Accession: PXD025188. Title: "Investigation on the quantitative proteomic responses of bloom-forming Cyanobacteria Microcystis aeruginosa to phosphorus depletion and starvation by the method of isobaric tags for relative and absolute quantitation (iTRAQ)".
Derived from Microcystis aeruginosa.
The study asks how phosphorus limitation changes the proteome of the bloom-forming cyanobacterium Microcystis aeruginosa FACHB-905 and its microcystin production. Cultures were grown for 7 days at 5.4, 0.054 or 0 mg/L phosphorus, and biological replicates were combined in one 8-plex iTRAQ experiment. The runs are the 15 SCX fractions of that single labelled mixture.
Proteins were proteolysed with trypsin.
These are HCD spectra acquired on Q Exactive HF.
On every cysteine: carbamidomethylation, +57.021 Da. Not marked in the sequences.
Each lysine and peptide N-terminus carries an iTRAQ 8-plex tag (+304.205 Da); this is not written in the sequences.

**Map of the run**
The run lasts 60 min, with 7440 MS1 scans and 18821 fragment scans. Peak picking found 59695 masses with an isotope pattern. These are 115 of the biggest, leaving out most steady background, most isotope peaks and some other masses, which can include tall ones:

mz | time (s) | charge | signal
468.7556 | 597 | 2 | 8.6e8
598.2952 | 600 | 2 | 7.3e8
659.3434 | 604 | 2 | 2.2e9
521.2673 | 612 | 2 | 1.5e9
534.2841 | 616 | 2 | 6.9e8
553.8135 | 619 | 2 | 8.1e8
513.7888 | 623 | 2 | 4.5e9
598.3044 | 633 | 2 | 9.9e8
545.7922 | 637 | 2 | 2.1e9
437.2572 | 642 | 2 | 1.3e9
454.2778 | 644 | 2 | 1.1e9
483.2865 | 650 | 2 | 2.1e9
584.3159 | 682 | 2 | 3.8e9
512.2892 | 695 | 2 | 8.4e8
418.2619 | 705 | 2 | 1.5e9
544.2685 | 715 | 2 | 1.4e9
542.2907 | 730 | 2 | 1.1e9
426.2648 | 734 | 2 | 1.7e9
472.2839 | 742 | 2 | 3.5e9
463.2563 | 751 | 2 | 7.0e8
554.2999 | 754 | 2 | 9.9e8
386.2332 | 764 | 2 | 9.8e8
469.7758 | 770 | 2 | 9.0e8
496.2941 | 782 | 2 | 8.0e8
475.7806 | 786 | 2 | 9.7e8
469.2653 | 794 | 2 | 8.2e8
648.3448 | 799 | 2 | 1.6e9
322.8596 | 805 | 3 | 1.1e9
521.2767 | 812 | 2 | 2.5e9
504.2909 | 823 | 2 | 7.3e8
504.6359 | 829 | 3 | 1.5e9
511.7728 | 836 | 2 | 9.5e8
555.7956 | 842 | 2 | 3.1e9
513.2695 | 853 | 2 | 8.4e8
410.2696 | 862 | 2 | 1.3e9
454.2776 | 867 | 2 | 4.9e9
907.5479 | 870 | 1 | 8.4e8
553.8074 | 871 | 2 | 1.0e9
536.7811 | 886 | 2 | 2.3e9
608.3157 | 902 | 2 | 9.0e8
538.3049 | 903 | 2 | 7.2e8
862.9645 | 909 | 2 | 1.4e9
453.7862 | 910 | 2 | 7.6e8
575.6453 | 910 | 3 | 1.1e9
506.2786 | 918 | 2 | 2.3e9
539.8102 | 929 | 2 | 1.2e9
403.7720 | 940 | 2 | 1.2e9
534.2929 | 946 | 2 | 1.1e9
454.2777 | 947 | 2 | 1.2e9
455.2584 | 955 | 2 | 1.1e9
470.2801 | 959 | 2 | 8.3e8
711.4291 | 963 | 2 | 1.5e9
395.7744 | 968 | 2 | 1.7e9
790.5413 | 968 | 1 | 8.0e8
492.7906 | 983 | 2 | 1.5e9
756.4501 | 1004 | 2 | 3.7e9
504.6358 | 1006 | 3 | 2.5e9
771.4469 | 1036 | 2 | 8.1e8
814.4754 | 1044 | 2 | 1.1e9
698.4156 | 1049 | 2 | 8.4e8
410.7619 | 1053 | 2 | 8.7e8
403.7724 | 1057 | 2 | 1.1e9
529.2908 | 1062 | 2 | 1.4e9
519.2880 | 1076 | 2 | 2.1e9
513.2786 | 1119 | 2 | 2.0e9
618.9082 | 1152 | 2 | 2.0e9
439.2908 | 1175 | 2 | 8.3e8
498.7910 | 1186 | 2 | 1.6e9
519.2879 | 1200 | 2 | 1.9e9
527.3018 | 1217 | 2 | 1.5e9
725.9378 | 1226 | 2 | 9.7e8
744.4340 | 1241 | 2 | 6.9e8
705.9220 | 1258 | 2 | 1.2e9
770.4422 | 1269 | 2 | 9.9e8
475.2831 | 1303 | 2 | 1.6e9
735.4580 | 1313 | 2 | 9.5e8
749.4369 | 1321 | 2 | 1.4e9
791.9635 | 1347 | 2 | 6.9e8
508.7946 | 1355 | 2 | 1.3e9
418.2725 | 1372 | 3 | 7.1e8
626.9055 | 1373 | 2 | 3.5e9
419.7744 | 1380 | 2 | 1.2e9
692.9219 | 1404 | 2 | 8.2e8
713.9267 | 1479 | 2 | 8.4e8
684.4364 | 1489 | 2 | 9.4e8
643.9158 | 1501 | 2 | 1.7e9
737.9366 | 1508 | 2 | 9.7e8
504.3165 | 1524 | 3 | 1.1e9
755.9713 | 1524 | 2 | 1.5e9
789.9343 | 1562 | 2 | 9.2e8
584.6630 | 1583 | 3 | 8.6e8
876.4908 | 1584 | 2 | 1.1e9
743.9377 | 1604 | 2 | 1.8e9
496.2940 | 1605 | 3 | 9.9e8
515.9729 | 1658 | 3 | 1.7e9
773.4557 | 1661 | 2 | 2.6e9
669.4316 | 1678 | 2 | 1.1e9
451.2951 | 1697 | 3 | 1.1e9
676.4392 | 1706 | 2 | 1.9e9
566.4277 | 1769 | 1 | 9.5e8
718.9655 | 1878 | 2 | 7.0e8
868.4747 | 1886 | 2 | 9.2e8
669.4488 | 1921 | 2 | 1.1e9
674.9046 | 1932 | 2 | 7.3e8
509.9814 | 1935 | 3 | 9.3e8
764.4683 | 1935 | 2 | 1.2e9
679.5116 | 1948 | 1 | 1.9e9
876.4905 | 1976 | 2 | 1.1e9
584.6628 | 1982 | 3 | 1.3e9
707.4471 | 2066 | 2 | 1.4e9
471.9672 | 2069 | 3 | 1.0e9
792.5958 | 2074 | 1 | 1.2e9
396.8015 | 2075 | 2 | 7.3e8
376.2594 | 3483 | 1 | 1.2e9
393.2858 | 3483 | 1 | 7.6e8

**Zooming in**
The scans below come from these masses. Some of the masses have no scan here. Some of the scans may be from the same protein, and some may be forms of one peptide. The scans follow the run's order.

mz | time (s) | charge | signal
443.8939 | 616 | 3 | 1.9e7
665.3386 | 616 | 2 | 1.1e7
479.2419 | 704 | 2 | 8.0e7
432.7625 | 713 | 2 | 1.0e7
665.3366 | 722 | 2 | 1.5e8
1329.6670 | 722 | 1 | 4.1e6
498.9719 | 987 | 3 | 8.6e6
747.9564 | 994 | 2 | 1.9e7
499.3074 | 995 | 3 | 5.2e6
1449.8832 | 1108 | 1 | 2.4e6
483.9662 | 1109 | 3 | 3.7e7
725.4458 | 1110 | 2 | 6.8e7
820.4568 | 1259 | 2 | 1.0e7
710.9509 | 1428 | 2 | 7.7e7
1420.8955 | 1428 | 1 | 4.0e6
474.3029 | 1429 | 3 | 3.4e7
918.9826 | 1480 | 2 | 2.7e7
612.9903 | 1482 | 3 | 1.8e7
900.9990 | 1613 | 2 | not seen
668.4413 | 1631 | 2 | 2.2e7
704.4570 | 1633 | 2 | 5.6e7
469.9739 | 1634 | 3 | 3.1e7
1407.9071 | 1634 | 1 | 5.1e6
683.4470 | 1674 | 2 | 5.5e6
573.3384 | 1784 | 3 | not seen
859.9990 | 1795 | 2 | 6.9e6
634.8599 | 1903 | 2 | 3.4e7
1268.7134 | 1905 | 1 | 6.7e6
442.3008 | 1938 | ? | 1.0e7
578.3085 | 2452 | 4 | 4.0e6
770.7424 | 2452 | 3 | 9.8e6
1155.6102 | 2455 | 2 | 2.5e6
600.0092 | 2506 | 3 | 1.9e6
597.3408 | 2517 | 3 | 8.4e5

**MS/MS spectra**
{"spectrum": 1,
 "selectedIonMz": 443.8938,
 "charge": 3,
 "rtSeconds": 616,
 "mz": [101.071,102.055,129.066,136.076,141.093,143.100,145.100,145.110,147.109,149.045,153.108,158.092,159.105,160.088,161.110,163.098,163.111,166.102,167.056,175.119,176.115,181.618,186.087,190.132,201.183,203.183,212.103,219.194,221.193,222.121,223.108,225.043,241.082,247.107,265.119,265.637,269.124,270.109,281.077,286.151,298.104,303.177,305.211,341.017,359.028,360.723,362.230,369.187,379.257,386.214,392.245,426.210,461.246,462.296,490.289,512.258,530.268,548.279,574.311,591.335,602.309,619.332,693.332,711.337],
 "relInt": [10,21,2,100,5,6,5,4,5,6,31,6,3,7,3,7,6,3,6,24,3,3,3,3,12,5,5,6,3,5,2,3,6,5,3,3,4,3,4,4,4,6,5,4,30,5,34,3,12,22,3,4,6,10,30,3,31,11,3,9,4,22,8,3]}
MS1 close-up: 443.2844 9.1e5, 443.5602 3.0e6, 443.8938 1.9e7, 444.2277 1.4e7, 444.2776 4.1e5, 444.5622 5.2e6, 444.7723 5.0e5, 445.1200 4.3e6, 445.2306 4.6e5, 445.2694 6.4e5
Peaks accounted for: 136.076 = imm. Y, 362.230 = b1, 530.268 = y5-H2O, 490.289 = b2, 175.119 = y1, 619.332 = b3, 386.214 = y3-H2O, 102.055 = imm. E, 548.279 = y5, 101.071 = imm. Q, 462.296 = a2, 591.335 = a3, 693.332 = y6-H2O, 461.246 = y4, 303.177 = y2, 158.092 = y1-NH3, 222.121 = y4-H2O++, 305.211 = whole tag, 286.151 = y2-NH3, 602.309 = b3-NH3, 711.337 = y6, 265.637 = y5-H2O++
Peptide: GQEYSGTQR
Match probability: 99%
Protein: Thioredoxin-like (MAE_28930, B0JJS3)

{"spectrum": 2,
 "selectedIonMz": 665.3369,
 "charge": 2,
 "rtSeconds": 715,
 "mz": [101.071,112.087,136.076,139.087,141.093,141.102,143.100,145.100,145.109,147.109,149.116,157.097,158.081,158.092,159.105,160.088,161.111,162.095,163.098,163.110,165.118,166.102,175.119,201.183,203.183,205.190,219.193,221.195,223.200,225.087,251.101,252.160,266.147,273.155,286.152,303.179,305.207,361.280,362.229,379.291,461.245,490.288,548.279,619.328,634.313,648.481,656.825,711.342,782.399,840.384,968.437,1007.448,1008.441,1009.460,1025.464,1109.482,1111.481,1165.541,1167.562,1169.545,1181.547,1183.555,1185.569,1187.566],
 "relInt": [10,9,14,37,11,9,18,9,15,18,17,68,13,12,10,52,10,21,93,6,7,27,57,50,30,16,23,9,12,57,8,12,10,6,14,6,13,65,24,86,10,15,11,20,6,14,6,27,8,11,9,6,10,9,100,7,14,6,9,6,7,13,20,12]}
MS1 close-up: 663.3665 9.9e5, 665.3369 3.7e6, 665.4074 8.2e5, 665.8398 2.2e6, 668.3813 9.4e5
Same neutral mass as scan 1, at another charge, but 2 min later. Recurring here: scan 1's b1, b2, b3, y1, y2, y4, y5 and y6.
Peaks accounted for: 175.119 = y1, 711.342 = y6, 362.229 = b1, 619.328 = b3, 490.288 = b2, 286.152 = y2-NH3, 136.076 = imm. Y, 158.092 = y1-NH3, 548.279 = y5, 840.384 = y7, 101.071 = imm. Q, 461.245 = y4, 112.087 = imm. R-NH3, 968.437 = y8, 782.399 = b4, 656.825 = p-NH3++, 303.179 = y2
Peptide: GQEYSGTQR
Match probability: 99%
Protein: Thioredoxin-like (MAE_28930, B0JJS3)

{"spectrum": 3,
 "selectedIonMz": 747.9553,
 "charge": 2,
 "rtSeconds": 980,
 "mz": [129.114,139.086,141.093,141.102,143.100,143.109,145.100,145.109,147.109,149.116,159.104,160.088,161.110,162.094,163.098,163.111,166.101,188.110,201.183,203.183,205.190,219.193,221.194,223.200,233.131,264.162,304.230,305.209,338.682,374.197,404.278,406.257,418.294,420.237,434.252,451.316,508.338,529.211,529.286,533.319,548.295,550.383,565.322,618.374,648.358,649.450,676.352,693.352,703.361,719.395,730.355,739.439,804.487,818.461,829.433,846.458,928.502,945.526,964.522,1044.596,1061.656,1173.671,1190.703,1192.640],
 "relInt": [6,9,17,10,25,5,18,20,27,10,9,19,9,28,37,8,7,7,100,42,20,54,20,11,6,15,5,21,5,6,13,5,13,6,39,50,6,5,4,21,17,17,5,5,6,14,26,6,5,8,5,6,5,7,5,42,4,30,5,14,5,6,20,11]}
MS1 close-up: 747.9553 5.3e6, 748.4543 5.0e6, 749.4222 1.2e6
Peaks accounted for: 451.316 = y1, 846.458 = b5, 434.252 = b1, 945.526 = b6, 676.352 = b3, 305.209 = whole tag, 548.295 = b2, 550.383 = y2, 649.450 = y3, 1044.596 = b7, 818.461 = a5, 648.358 = a3, 739.439 = p-NH3++, 406.257 = a1, 829.433 = b5-NH3, 1061.656 = y7, 928.502 = b6-NH3
Peptide: ENQAVVVK
Match probability: 98%
Protein: Uncharacterized protein (MAE_25210, B0JHJ1)

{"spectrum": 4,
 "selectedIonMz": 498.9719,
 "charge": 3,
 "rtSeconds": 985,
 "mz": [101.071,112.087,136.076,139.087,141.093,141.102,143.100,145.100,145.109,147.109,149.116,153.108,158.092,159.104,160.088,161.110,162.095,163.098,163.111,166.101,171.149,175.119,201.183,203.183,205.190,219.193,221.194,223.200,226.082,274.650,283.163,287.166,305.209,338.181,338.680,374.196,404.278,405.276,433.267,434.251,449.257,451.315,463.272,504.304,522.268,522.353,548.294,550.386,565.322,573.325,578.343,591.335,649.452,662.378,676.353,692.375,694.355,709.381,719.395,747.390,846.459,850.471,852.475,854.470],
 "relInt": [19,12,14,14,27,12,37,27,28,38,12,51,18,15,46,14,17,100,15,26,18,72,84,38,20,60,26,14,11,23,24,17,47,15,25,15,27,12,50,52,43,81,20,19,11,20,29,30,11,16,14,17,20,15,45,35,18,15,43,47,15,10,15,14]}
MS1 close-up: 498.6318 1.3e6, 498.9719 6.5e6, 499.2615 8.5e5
The same neutral mass as scan 3, in a different charge state and at about the same time. Recurring here: scan 3's b1, b2, b3, b5, y1, y2 and y3.
Peaks accounted for: 451.315 = y1, 434.251 = b1, 305.209 = whole tag, 747.390 = b4, 676.353 = b3, 719.395 = a4, 550.386 = y2, 548.294 = b2, 649.452 = y3, 101.071 = imm. Q, 846.459 = b5
Peptide: ENQAVVVK
Match probability: 99%
Protein: Uncharacterized protein (MAE_25210, B0JHJ1)

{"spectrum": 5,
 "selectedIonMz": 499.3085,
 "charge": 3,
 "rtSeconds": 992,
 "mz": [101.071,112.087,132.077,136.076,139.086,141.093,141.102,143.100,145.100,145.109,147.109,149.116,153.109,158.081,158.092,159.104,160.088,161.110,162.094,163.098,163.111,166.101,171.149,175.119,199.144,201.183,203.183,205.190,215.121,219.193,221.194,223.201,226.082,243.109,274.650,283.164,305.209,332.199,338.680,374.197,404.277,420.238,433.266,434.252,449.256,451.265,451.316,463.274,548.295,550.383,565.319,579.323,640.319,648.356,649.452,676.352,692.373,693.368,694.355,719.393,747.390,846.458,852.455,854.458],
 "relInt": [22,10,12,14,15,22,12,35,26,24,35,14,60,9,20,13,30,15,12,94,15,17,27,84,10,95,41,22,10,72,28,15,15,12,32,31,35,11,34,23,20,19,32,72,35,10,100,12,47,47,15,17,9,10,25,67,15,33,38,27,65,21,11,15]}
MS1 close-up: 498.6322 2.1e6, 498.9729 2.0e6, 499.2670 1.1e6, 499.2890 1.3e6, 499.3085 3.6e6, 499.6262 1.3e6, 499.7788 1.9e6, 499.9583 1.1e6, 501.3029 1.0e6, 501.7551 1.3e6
Peaks accounted for: 451.316 = y1, 434.252 = b1, 676.352 = b3, 747.390 = b4, 550.383 = y2, 548.295 = b2, 305.209 = whole tag, 719.393 = a4, 649.452 = y3, 101.071 = imm. Q, 846.458 = b5, 648.356 = a3
Peptide: ENQAVVVK picked at isotope +1
Match probability: 99%
Protein: Uncharacterized protein (MAE_25210, B0JHJ1)

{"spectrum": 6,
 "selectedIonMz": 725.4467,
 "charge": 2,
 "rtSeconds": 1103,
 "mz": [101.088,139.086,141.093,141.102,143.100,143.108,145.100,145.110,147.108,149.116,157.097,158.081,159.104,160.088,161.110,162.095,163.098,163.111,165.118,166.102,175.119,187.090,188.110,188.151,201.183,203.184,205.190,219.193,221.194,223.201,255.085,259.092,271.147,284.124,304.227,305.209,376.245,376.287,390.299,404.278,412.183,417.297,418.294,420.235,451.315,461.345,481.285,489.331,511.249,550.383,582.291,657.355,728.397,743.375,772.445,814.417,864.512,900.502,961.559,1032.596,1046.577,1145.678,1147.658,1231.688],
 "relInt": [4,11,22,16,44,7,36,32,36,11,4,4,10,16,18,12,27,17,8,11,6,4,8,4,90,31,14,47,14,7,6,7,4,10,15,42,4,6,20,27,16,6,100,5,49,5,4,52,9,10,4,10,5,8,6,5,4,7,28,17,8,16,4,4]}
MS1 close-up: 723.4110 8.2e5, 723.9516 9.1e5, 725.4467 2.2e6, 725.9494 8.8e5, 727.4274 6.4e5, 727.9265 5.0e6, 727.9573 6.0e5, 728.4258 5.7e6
Peaks accounted for: 418.294 = b1, 489.331 = b2, 451.315 = y1, 305.209 = whole tag, 961.559 = y6, 390.299 = a1, 1032.596 = y7, 412.183 = int. PGEQ, 550.383 = y2, 284.124 = int. PGE, 511.249 = int. PGEQV, 900.502 = b6, 772.445 = b5, 864.512 = y5, 481.285 = y6++
Peptide: IAPGEQVK
Match probability: 99%
Protein: Inner membrane protein (oxaA, B0JN60)

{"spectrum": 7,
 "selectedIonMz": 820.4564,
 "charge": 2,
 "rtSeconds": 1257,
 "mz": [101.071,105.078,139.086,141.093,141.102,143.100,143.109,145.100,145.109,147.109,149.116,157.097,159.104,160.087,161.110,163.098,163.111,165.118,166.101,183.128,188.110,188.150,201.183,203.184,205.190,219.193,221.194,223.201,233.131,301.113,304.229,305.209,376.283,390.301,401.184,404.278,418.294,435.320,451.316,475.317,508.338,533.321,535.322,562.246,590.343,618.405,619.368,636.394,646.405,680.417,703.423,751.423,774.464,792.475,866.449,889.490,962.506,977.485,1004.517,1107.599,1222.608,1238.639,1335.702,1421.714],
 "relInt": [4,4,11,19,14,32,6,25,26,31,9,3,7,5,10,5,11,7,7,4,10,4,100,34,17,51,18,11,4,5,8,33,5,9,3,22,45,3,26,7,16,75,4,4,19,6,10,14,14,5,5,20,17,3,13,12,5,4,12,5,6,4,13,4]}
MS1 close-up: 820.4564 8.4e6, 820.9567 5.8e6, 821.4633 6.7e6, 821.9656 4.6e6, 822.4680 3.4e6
Peaks accounted for: 533.321 = b2, 418.294 = b1, 305.209 = whole tag, 451.316 = y1, 751.423 = y4, 774.464 = b4, 508.338 = y2, 646.405 = b3, 636.394 = y3, 866.449 = y5, 889.490 = b5, 1004.517 = b6, 619.368 = y3-NH3, 390.301 = a1, 1222.608 = y8, 618.405 = a3, 301.113 = int. DQG, 1107.599 = y7, 977.485 = y6-NH3, 101.071 = imm. Q
Peptide: IDLQN(deam)DQGK
Match probability: 99%
Protein: Inner membrane protein (oxaA, B0JN60)

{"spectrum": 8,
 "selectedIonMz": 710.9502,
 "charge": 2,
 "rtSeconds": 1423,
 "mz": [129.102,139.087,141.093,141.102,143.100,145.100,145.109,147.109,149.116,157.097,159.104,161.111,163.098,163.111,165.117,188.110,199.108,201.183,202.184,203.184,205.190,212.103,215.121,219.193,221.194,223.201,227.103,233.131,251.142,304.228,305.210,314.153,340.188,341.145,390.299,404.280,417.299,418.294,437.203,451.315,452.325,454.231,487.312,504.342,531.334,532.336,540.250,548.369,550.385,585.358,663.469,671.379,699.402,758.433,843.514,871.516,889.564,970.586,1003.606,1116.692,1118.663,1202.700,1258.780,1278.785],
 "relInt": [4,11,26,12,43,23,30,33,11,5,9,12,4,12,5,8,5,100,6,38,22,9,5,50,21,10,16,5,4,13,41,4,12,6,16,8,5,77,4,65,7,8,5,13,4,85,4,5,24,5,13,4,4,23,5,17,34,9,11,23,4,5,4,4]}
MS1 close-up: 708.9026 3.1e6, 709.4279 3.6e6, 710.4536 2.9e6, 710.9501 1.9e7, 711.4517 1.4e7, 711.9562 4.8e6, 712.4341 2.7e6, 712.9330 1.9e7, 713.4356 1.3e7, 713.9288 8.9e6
Peaks accounted for: 532.336 = b2, 418.294 = b1, 451.315 = y1, 305.210 = whole tag, 889.564 = y5, 550.385 = y2, 758.433 = b4, 871.516 = b5, 390.299 = a1, 663.469 = y3, 504.342 = a2, 340.188 = int. PEI, 1003.606 = y6, 970.586 = b6, 454.231 = int. NPEI, 341.145 = int. NPE
Peptide: LNPEIVK
Match probability: 95%
Protein: glutamate synthase (ferredoxin) (glsF, B0JJU1)

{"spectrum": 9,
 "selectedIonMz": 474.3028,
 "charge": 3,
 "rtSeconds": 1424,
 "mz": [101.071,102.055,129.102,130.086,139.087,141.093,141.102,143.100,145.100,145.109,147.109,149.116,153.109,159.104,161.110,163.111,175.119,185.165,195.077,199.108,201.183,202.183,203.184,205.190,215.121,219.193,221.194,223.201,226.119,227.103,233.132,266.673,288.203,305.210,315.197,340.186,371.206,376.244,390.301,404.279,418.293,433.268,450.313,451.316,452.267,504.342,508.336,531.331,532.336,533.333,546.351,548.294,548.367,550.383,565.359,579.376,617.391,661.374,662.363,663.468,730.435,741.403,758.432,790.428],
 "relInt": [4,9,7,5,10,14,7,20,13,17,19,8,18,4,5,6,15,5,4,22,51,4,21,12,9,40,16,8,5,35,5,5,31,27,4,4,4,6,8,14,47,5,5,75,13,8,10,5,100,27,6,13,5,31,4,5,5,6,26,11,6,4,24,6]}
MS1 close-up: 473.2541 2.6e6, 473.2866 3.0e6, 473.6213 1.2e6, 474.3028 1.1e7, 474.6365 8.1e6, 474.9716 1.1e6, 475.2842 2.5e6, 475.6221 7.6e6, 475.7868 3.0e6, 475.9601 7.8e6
Same neutral mass as scan 8, in a different charge state and at about the same time. Recurring here: scan 8's b1, b2, b4, y1, y2 and y3.
Peaks accounted for: 532.336 = b2, 451.316 = y1, 418.293 = b1, 550.383 = y2, 305.210 = whole tag, 758.432 = b4, 663.468 = y3, 102.055 = imm. E, 390.301 = a1, 504.342 = a2, 730.435 = a4, 741.403 = b4-NH3, 340.186 = int. PEI
Peptide: LNPEIVK
Match probability: 98%
Protein: glutamate synthase (ferredoxin) (glsF, B0JJU1)

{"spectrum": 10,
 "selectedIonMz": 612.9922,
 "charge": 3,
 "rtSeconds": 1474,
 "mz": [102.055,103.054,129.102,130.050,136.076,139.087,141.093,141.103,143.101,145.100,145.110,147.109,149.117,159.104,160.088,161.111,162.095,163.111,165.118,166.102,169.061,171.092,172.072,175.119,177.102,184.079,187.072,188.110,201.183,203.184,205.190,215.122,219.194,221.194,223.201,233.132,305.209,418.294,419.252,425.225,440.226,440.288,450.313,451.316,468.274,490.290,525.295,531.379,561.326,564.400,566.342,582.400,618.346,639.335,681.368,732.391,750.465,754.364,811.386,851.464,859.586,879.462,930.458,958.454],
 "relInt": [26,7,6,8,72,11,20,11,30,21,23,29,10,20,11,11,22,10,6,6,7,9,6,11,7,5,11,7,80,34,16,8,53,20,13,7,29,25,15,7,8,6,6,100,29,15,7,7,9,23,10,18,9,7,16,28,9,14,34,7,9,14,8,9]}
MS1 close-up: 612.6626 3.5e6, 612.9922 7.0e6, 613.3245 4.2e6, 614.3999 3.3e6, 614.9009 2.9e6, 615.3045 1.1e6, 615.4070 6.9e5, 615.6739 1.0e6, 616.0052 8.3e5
Peaks accounted for: 451.316 = y1, 136.076 = imm. Y, 811.386 = b5, 468.274 = b1, 305.209 = whole tag, 102.055 = imm. E, 564.400 = y2, 754.364 = b4, 958.454 = b6, 750.465 = y4, 930.458 = a6, 525.295 = b2, 639.335 = b3
Peptide: YGNDGFEGEIK
Match probability: 99%
Protein: glutamate synthase (ferredoxin) (glsF, B0JJU1)

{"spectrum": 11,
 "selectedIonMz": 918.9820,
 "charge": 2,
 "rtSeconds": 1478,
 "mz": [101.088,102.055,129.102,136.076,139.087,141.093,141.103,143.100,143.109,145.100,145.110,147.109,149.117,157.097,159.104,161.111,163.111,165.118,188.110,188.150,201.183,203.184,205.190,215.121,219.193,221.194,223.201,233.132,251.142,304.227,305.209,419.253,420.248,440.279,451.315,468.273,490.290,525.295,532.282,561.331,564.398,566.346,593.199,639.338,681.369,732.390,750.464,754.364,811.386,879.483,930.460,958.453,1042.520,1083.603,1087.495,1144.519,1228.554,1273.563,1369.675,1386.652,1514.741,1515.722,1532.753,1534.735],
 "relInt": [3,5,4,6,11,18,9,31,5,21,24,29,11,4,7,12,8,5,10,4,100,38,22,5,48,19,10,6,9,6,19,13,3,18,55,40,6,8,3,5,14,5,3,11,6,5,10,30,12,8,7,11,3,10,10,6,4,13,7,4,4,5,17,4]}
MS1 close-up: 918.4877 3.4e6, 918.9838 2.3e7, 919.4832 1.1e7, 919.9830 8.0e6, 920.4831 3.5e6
Same neutral mass as scan 10, in a different charge state and at about the same time. Recurring here: that scan's b2, b3, b4, b5, b6, y1, y2 and y4.
Peaks accounted for: 451.315 = y1, 468.273 = b1, 754.364 = b4, 305.209 = whole tag, 440.279 = a1, 564.398 = y2, 1273.563 = b9, 811.386 = b5, 639.338 = b3, 958.453 = b6, 750.464 = y4, 1083.603 = y7, 1087.495 = b7, 525.295 = b2, 930.460 = a6, 1369.675 = y10, 136.076 = imm. Y, 1144.519 = b8, 102.055 = imm. E, 1386.652 = b10
Peptide: YGNDGFEGEIK
Match probability: 99%
Protein: glutamate synthase (ferredoxin) (glsF, B0JJU1)

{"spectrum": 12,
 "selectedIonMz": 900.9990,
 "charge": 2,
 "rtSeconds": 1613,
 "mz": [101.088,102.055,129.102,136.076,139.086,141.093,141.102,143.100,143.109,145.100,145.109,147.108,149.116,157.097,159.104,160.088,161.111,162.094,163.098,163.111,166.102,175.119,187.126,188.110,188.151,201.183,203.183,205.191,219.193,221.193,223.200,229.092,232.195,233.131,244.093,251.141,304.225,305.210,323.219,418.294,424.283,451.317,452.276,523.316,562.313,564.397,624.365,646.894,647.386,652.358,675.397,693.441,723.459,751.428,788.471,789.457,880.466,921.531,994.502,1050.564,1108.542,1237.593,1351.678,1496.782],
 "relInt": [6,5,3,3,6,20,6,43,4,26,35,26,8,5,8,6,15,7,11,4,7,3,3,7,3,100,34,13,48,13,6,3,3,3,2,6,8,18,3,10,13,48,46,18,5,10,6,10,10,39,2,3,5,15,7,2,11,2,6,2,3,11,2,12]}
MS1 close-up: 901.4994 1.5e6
Peaks accounted for: 451.317 = y1, 452.276 = b1, 652.358 = b3, 305.210 = whole tag, 523.316 = b2, 751.428 = b4, 424.283 = a1, 1237.593 = b8, 880.466 = b5, 564.397 = y2, 994.502 = b6, 624.365 = a3, 102.055 = imm. E, 1108.542 = b7, 693.441 = y3, 1050.564 = y6, 921.531 = y5, 789.457 = y4-H2O
Peptide: FAEVENNEIK
Match probability: 99%
Protein: ATP synthase epsilon chain (atpC, B0JFM8)

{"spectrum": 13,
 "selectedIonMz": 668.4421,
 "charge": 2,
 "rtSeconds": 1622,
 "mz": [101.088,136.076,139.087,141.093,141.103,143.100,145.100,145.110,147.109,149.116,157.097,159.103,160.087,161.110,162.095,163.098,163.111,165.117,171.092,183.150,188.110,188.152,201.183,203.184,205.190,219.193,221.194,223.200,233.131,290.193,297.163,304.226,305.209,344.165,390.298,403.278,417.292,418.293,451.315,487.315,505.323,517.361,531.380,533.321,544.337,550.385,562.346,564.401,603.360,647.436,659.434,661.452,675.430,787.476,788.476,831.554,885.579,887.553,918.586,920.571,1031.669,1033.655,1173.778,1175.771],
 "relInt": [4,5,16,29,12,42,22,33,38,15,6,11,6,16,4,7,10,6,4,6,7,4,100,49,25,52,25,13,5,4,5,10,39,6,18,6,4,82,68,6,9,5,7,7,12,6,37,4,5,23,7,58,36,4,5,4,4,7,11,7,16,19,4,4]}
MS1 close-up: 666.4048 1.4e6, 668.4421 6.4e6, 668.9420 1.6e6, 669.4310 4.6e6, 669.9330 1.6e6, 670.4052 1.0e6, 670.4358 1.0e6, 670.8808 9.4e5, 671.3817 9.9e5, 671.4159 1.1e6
Peaks accounted for: 418.293 = b1, 451.315 = y1, 661.452 = y3, 305.209 = whole tag, 562.346 = b3, 675.430 = b4, 647.436 = a4, 390.298 = a1, 544.337 = b3-H2O, 918.586 = y6, 505.323 = b2, 659.434 = p-H2O++, 487.315 = b2-H2O, 831.554 = y5, 564.401 = y2
Peptide: LSGIPLK
Match probability: 35%
Lower-ranked matches: LGSIPLK (15%); something else (50%)
Two adjacent residues could be the other way round.

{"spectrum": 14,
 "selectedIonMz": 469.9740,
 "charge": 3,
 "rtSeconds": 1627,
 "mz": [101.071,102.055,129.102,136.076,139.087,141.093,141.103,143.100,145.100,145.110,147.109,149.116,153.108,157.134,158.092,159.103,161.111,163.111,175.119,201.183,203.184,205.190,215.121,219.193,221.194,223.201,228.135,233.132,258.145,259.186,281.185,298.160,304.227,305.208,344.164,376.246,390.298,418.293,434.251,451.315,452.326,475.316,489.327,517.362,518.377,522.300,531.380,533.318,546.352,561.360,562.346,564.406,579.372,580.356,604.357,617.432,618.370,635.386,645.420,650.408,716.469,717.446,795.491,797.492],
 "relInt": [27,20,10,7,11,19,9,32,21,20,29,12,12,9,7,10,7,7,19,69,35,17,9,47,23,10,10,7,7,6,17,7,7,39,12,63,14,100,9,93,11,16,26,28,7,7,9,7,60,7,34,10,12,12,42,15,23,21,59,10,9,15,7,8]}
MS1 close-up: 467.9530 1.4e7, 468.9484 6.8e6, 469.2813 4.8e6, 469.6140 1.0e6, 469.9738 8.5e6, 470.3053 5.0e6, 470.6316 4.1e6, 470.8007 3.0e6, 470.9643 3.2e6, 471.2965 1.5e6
Peaks accounted for: 418.293 = b1, 451.315 = y1, 546.352 = b3, 645.420 = b4, 305.208 = whole tag, 562.346 = y2-NH3, 101.071 = imm. Q, 489.327 = b2, 390.298 = a1, 579.372 = y2, 228.135 = int. AGV, 650.408 = y3, 561.360 = y2-H2O
Peptide: IAGVIAQK
Match probability: 99%
Protein: glutamate synthase (ferredoxin) (glsF, B0JJU1)

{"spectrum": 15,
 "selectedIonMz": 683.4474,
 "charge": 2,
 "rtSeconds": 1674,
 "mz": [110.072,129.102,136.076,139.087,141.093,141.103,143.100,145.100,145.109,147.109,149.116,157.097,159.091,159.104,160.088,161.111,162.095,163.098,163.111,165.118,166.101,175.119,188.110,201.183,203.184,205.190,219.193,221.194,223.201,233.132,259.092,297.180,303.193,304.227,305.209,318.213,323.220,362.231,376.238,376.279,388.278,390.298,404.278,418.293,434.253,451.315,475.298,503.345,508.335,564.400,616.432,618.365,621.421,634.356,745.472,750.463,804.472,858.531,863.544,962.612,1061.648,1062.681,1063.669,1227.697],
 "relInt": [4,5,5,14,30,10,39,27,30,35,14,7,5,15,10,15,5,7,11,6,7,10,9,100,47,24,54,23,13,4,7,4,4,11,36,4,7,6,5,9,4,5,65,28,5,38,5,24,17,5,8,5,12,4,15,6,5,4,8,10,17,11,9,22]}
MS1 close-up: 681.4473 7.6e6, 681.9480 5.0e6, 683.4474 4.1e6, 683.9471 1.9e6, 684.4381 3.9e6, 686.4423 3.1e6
Peaks accounted for: 404.278 = b1, 451.315 = y1, 305.209 = whole tag, 503.345 = b2, 508.335 = y2, 745.472 = b4, 621.421 = y3, 962.612 = y6, 376.279 = a1, 616.432 = b3, 863.544 = y5, 750.463 = y4
Peptide: VVLEIGK
Match probability: 99%
Protein: Hydrogenase maturation factor HypA (hypA, B0JI48)

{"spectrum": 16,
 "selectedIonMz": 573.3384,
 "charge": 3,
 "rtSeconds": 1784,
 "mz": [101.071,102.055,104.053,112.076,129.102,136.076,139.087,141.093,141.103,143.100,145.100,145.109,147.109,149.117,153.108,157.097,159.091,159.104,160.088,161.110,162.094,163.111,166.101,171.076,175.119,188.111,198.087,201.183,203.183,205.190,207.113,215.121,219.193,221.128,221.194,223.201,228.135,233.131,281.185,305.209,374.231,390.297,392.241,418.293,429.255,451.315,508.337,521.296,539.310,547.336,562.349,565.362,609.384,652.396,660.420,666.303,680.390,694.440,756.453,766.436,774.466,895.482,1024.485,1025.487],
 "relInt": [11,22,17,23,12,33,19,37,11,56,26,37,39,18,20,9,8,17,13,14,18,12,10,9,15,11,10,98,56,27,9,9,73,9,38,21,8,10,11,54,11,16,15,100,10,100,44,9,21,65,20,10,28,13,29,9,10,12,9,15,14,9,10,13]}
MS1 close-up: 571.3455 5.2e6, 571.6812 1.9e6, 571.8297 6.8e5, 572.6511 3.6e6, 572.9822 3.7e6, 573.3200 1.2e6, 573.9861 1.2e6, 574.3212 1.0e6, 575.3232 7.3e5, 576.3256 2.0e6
Peaks accounted for: 418.293 = b1, 451.315 = y1, 547.336 = b2, 305.209 = whole tag, 508.337 = y2, 660.420 = b3, 609.384 = y3, 102.055 = imm. E, 390.297 = a1, 774.466 = b4, 756.453 = y4
Peptide: LELNTSFTGK
Match probability: 90%
Protein: Porin type major outer membrane protein (MAE_10010, B0JRS3)

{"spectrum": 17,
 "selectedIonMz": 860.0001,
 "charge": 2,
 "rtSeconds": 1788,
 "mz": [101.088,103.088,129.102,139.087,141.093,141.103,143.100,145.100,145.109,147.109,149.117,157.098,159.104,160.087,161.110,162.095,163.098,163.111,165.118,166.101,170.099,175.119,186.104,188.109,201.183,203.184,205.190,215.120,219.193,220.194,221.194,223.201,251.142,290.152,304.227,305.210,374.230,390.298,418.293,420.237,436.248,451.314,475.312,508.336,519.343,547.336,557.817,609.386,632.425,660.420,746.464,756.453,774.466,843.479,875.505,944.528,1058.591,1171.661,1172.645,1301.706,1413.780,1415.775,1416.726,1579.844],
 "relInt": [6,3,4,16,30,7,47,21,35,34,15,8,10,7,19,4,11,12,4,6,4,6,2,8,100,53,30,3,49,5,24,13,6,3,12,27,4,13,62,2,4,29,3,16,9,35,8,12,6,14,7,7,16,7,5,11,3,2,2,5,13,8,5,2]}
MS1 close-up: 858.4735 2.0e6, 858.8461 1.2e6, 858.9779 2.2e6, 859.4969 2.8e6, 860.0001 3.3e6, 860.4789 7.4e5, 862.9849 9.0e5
Peaks accounted for: 418.293 = b1, 547.336 = b2, 451.314 = y1, 305.210 = whole tag, 774.466 = b4, 508.336 = y2, 660.420 = b3, 390.298 = a1, 609.386 = y3, 944.528 = y6, 519.343 = a2, 843.479 = y5, 746.464 = a4, 756.453 = y4, 632.425 = a3, 875.505 = b5, 1171.661 = y8
Peptide: LELNTSFTGK picked at isotope +1
Match probability: 99%
Protein: Porin type major outer membrane protein (MAE_10010, B0JRS3)

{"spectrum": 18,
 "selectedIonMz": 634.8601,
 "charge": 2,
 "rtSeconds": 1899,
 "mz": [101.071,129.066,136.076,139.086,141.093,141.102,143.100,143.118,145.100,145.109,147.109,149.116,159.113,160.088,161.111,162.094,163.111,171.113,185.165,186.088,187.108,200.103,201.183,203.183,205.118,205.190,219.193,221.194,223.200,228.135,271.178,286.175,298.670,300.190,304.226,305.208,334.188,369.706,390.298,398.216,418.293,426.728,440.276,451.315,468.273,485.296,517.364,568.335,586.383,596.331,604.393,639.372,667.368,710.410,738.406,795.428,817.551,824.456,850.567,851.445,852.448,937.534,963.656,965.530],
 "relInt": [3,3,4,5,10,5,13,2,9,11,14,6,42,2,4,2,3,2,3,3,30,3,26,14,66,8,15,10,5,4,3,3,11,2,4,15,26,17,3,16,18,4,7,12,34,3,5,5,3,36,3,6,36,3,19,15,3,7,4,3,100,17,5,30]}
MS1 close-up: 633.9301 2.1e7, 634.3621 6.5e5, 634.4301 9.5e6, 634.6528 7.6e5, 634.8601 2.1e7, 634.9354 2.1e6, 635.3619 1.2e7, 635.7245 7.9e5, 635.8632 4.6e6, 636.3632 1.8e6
Peaks accounted for: 852.448 = b6, 205.118 = y2, 596.331 = b2, 667.368 = b3, 468.273 = b1, 187.108 = y2-H2O, 965.530 = b7, 738.406 = b4, 937.534 = a7, 795.428 = b5, 440.276 = a1, 824.456 = a6, 639.372 = a3, 568.335 = a2, 228.135 = int. GGL, 136.076 = imm. Y, 710.410 = a4, 200.103 = int. QA, 101.071 = imm. Q, 186.088 = int. AGG, 286.175 = y3-H2O, 129.066 = int. AG, 143.118 = int. GL-CO, 171.113 = int. GL, 300.190 = int. LVS
Peptide: YQAAGGLVSV
Match probability: 98%
Protein: ATP synthase epsilon chain (atpC, B0JFM8)

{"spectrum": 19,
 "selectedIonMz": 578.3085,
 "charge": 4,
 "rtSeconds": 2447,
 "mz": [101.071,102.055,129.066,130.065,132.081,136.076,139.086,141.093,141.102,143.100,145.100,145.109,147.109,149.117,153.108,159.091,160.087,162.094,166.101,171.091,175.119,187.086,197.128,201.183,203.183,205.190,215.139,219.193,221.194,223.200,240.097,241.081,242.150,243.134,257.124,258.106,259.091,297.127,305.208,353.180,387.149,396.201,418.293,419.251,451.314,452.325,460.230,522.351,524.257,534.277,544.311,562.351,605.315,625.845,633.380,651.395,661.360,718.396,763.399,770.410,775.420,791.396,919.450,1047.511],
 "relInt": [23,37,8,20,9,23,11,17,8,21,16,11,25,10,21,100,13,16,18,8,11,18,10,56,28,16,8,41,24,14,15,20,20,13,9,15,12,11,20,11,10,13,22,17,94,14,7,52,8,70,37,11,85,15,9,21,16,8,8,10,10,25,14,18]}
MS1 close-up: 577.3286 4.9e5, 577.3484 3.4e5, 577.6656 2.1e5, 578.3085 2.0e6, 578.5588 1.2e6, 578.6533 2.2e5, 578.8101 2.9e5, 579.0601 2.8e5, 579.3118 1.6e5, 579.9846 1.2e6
Peaks accounted for: 159.091 = imm. W, 451.314 = y1, 605.315 = b3, 534.277 = b2, 522.351 = y2, 102.055 = imm. E, 791.396 = b4, 101.071 = imm. Q, 651.395 = y3, 305.208 = whole tag, 1047.511 = b6, 419.251 = b1, 919.450 = b5, 387.149 = int. QEE, 633.380 = y3-H2O, 763.399 = a4
Peptide: NDAWQQLQEELEAK
Match probability: 99%
Protein: Probable small ribosomal subunit protein cS23 (ycf65, B0JFF4)

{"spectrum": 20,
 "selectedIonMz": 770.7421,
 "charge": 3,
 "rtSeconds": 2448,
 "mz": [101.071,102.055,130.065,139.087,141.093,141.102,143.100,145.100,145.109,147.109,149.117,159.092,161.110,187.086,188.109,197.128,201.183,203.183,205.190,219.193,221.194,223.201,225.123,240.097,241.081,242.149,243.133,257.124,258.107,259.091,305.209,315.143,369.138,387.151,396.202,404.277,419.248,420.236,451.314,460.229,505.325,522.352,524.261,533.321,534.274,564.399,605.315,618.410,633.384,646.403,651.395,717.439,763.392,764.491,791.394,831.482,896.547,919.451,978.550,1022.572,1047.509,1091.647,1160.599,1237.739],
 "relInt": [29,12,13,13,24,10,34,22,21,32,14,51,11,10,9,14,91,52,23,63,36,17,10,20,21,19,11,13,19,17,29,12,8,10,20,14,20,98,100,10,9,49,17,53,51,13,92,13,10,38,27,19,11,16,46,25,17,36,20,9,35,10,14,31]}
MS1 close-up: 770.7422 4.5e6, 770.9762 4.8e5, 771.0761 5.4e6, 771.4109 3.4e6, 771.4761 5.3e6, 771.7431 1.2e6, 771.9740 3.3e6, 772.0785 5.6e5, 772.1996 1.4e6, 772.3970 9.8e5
The same neutral mass as scan 19, in a different charge state and at about the same time. The peaks in common include scan 19's b2, b3, b4, b5, b6, y1, y2 and y3.
Peaks accounted for: 451.314 = y1, 605.315 = b3, 159.092 = imm. W, 534.274 = b2, 522.352 = y2, 791.394 = b4, 919.451 = b5, 1047.509 = b6, 305.209 = whole tag, 101.071 = imm. Q, 651.395 = y3, 419.248 = b1, 1160.599 = b7, 102.055 = imm. E, 387.151 = int. QEE, 633.384 = y3-H2O, 505.325 = y2-NH3, 1022.572 = y6, 369.138 = int. QEE-H2O
Peptide: NDAWQQLQEELEAK
Match probability: 99%
Protein: Probable small ribosomal subunit protein cS23 (ycf65, B0JFF4)

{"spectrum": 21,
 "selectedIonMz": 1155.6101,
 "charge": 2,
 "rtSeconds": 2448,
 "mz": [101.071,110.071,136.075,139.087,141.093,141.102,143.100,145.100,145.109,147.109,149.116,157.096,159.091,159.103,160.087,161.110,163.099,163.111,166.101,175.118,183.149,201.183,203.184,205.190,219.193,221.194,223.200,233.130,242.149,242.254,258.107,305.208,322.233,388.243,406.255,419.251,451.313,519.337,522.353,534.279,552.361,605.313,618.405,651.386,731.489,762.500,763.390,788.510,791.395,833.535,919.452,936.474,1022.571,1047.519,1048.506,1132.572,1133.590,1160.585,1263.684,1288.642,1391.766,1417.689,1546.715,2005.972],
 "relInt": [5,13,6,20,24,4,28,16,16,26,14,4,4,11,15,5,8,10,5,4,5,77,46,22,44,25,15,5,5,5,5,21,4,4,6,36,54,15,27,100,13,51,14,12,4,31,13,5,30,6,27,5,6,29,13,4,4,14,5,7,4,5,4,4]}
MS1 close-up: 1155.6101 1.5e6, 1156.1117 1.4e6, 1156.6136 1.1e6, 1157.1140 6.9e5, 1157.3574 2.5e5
Same neutral mass as scan 19, in a different charge state and at about the same time. Shared peaks include scan 19's b2, b3, b4, b5, b6, y1, y2 and y3.
Peaks accounted for: 534.279 = b2, 451.313 = y1, 605.313 = b3, 419.251 = b1, 791.395 = b4, 1047.519 = b6, 919.452 = b5, 522.353 = y2, 305.208 = whole tag, 1160.585 = b7, 651.386 = y3, 1288.642 = b8, 1022.571 = y6, 101.071 = imm. Q, 1263.684 = y8, 1417.689 = b9, 1391.766 = y9, 1546.715 = b10, 1133.590 = y7-NH3, 159.091 = imm. W
Peptide: NDAWQQLQEELEAK
Match probability: 99%
Protein: Probable small ribosomal subunit protein cS23 (ycf65, B0JFF4)

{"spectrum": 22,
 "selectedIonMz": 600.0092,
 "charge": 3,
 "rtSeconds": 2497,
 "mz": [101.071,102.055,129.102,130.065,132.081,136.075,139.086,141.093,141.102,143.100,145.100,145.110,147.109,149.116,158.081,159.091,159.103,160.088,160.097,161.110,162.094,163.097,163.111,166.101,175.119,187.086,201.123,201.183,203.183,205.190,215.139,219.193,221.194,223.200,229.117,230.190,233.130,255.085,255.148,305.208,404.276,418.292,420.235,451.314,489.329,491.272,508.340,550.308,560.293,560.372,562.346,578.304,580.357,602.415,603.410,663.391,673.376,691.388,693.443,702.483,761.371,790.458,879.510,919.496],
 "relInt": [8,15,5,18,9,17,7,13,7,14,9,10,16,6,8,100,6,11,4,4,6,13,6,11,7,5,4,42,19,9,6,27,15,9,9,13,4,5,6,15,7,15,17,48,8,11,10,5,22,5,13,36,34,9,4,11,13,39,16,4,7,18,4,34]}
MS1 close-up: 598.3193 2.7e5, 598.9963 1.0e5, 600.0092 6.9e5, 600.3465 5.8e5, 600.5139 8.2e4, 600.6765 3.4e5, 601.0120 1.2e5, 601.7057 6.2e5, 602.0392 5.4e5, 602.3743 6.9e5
Peaks accounted for: 159.091 = imm. W, 451.314 = y1, 691.388 = b4, 578.304 = b3, 919.496 = b6, 580.357 = y2, 560.293 = b3-H2O, 790.458 = b5, 420.235 = b1, 693.443 = y3, 102.055 = imm. E, 305.208 = whole tag, 562.346 = y2-H2O, 673.376 = b4-H2O, 663.391 = a4, 491.272 = b2, 229.117 = int. VE, 550.308 = a3, 201.123 = int. SI, 879.510 = y4, 160.097 = imm. W isotope
Peptide: DASIVEWLEK
Match probability: 99%
Protein: DUF3134 domain-containing protein (MAE_00960, B0JFF6)

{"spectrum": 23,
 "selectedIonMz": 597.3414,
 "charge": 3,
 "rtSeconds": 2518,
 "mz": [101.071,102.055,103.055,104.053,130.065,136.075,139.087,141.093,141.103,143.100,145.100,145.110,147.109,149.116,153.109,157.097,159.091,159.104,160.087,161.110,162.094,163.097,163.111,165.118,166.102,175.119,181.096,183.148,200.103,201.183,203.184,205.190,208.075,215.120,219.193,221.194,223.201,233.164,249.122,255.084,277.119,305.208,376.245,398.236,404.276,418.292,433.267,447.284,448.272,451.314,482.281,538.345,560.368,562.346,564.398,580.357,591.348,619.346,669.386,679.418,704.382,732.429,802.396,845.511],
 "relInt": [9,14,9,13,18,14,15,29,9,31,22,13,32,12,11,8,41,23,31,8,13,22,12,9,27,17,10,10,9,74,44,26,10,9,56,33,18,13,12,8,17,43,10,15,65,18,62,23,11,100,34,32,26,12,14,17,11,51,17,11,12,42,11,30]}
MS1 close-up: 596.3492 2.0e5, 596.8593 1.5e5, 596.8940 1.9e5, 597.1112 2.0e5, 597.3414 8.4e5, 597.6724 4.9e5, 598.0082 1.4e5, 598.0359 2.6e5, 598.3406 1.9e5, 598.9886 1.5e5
Peaks accounted for: -
Peptide: not identified

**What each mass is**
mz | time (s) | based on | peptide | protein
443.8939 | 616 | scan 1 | GQEYSGTQR | Thioredoxin-like (B0JJS3)
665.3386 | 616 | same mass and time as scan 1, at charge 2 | GQEYSGTQR | Thioredoxin-like (B0JJS3)
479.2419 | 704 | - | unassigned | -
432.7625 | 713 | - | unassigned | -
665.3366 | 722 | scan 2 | GQEYSGTQR | Thioredoxin-like (B0JJS3)
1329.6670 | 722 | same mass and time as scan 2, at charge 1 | GQEYSGTQR | Thioredoxin-like (B0JJS3)
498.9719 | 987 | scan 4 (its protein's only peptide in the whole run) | ENQAVVVK | Uncharacterized protein (B0JHJ1) (rests on one peptide)
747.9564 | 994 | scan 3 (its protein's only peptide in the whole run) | ENQAVVVK | Uncharacterized protein (B0JHJ1) (rests on one peptide)
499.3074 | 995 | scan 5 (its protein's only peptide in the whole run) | ENQAVVVK picked at isotope +1 | Uncharacterized protein (B0JHJ1) (rests on one peptide)
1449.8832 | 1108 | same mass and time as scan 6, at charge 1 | IAPGEQVK | oxaA
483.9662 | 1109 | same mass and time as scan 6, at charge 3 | IAPGEQVK | oxaA
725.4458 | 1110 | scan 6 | IAPGEQVK | oxaA
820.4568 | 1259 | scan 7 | IDLQN(deam)DQGK | oxaA
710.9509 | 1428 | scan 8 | LNPEIVK | glsF
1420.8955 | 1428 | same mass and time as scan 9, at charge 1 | LNPEIVK | glsF
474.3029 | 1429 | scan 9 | LNPEIVK | glsF
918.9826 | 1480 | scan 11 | YGNDGFEGEIK | glsF
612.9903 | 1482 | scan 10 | YGNDGFEGEIK | glsF
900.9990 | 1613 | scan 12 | FAEVENNEIK | atpC
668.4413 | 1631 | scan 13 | LSGIPLK (only a guess) | -
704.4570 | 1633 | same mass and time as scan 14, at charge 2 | IAGVIAQK | glsF
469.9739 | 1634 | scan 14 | IAGVIAQK | glsF
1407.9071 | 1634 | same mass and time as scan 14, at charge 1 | IAGVIAQK | glsF
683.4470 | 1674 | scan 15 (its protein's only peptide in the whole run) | VVLEIGK | hypA (rests on one peptide)
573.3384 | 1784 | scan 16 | LELNTSFTGK | Porin type major outer membrane protein (B0JRS3)
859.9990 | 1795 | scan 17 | LELNTSFTGK picked at isotope +1 | Porin type major outer membrane protein (B0JRS3)
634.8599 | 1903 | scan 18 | YQAAGGLVSV | atpC
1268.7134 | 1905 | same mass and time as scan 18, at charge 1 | YQAAGGLVSV | atpC
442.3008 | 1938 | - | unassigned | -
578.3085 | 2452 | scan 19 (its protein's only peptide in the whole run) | NDAWQQLQEELEAK | ycf65 (rests on one peptide)
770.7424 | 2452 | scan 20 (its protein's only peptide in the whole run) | NDAWQQLQEELEAK | ycf65 (rests on one peptide)
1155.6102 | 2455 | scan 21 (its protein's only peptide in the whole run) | NDAWQQLQEELEAK | ycf65 (rests on one peptide)
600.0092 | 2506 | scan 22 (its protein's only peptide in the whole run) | DASIVEWLEK | DUF3134 domain-containing protein (B0JFF6) (rests on one peptide)
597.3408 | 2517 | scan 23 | unassigned | -

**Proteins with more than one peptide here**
- Scans 6 and 7: 2 peptides of Inner membrane protein (oxaA, B0JN60). These scans cover residues 173-189 of its 382 residues.
- Scans 8, 9, 10, 11 and 14: 3 peptides of glutamate synthase (ferredoxin) (glsF, B0JJU1). These scans cover residues 1304-1322 and 1460-1466 of its 1534 residues.
- Scans 12 and 18: 2 peptides of ATP synthase epsilon chain (atpC, B0JFM8). These scans cover residues 66-75 and 129-138 of its 138 residues.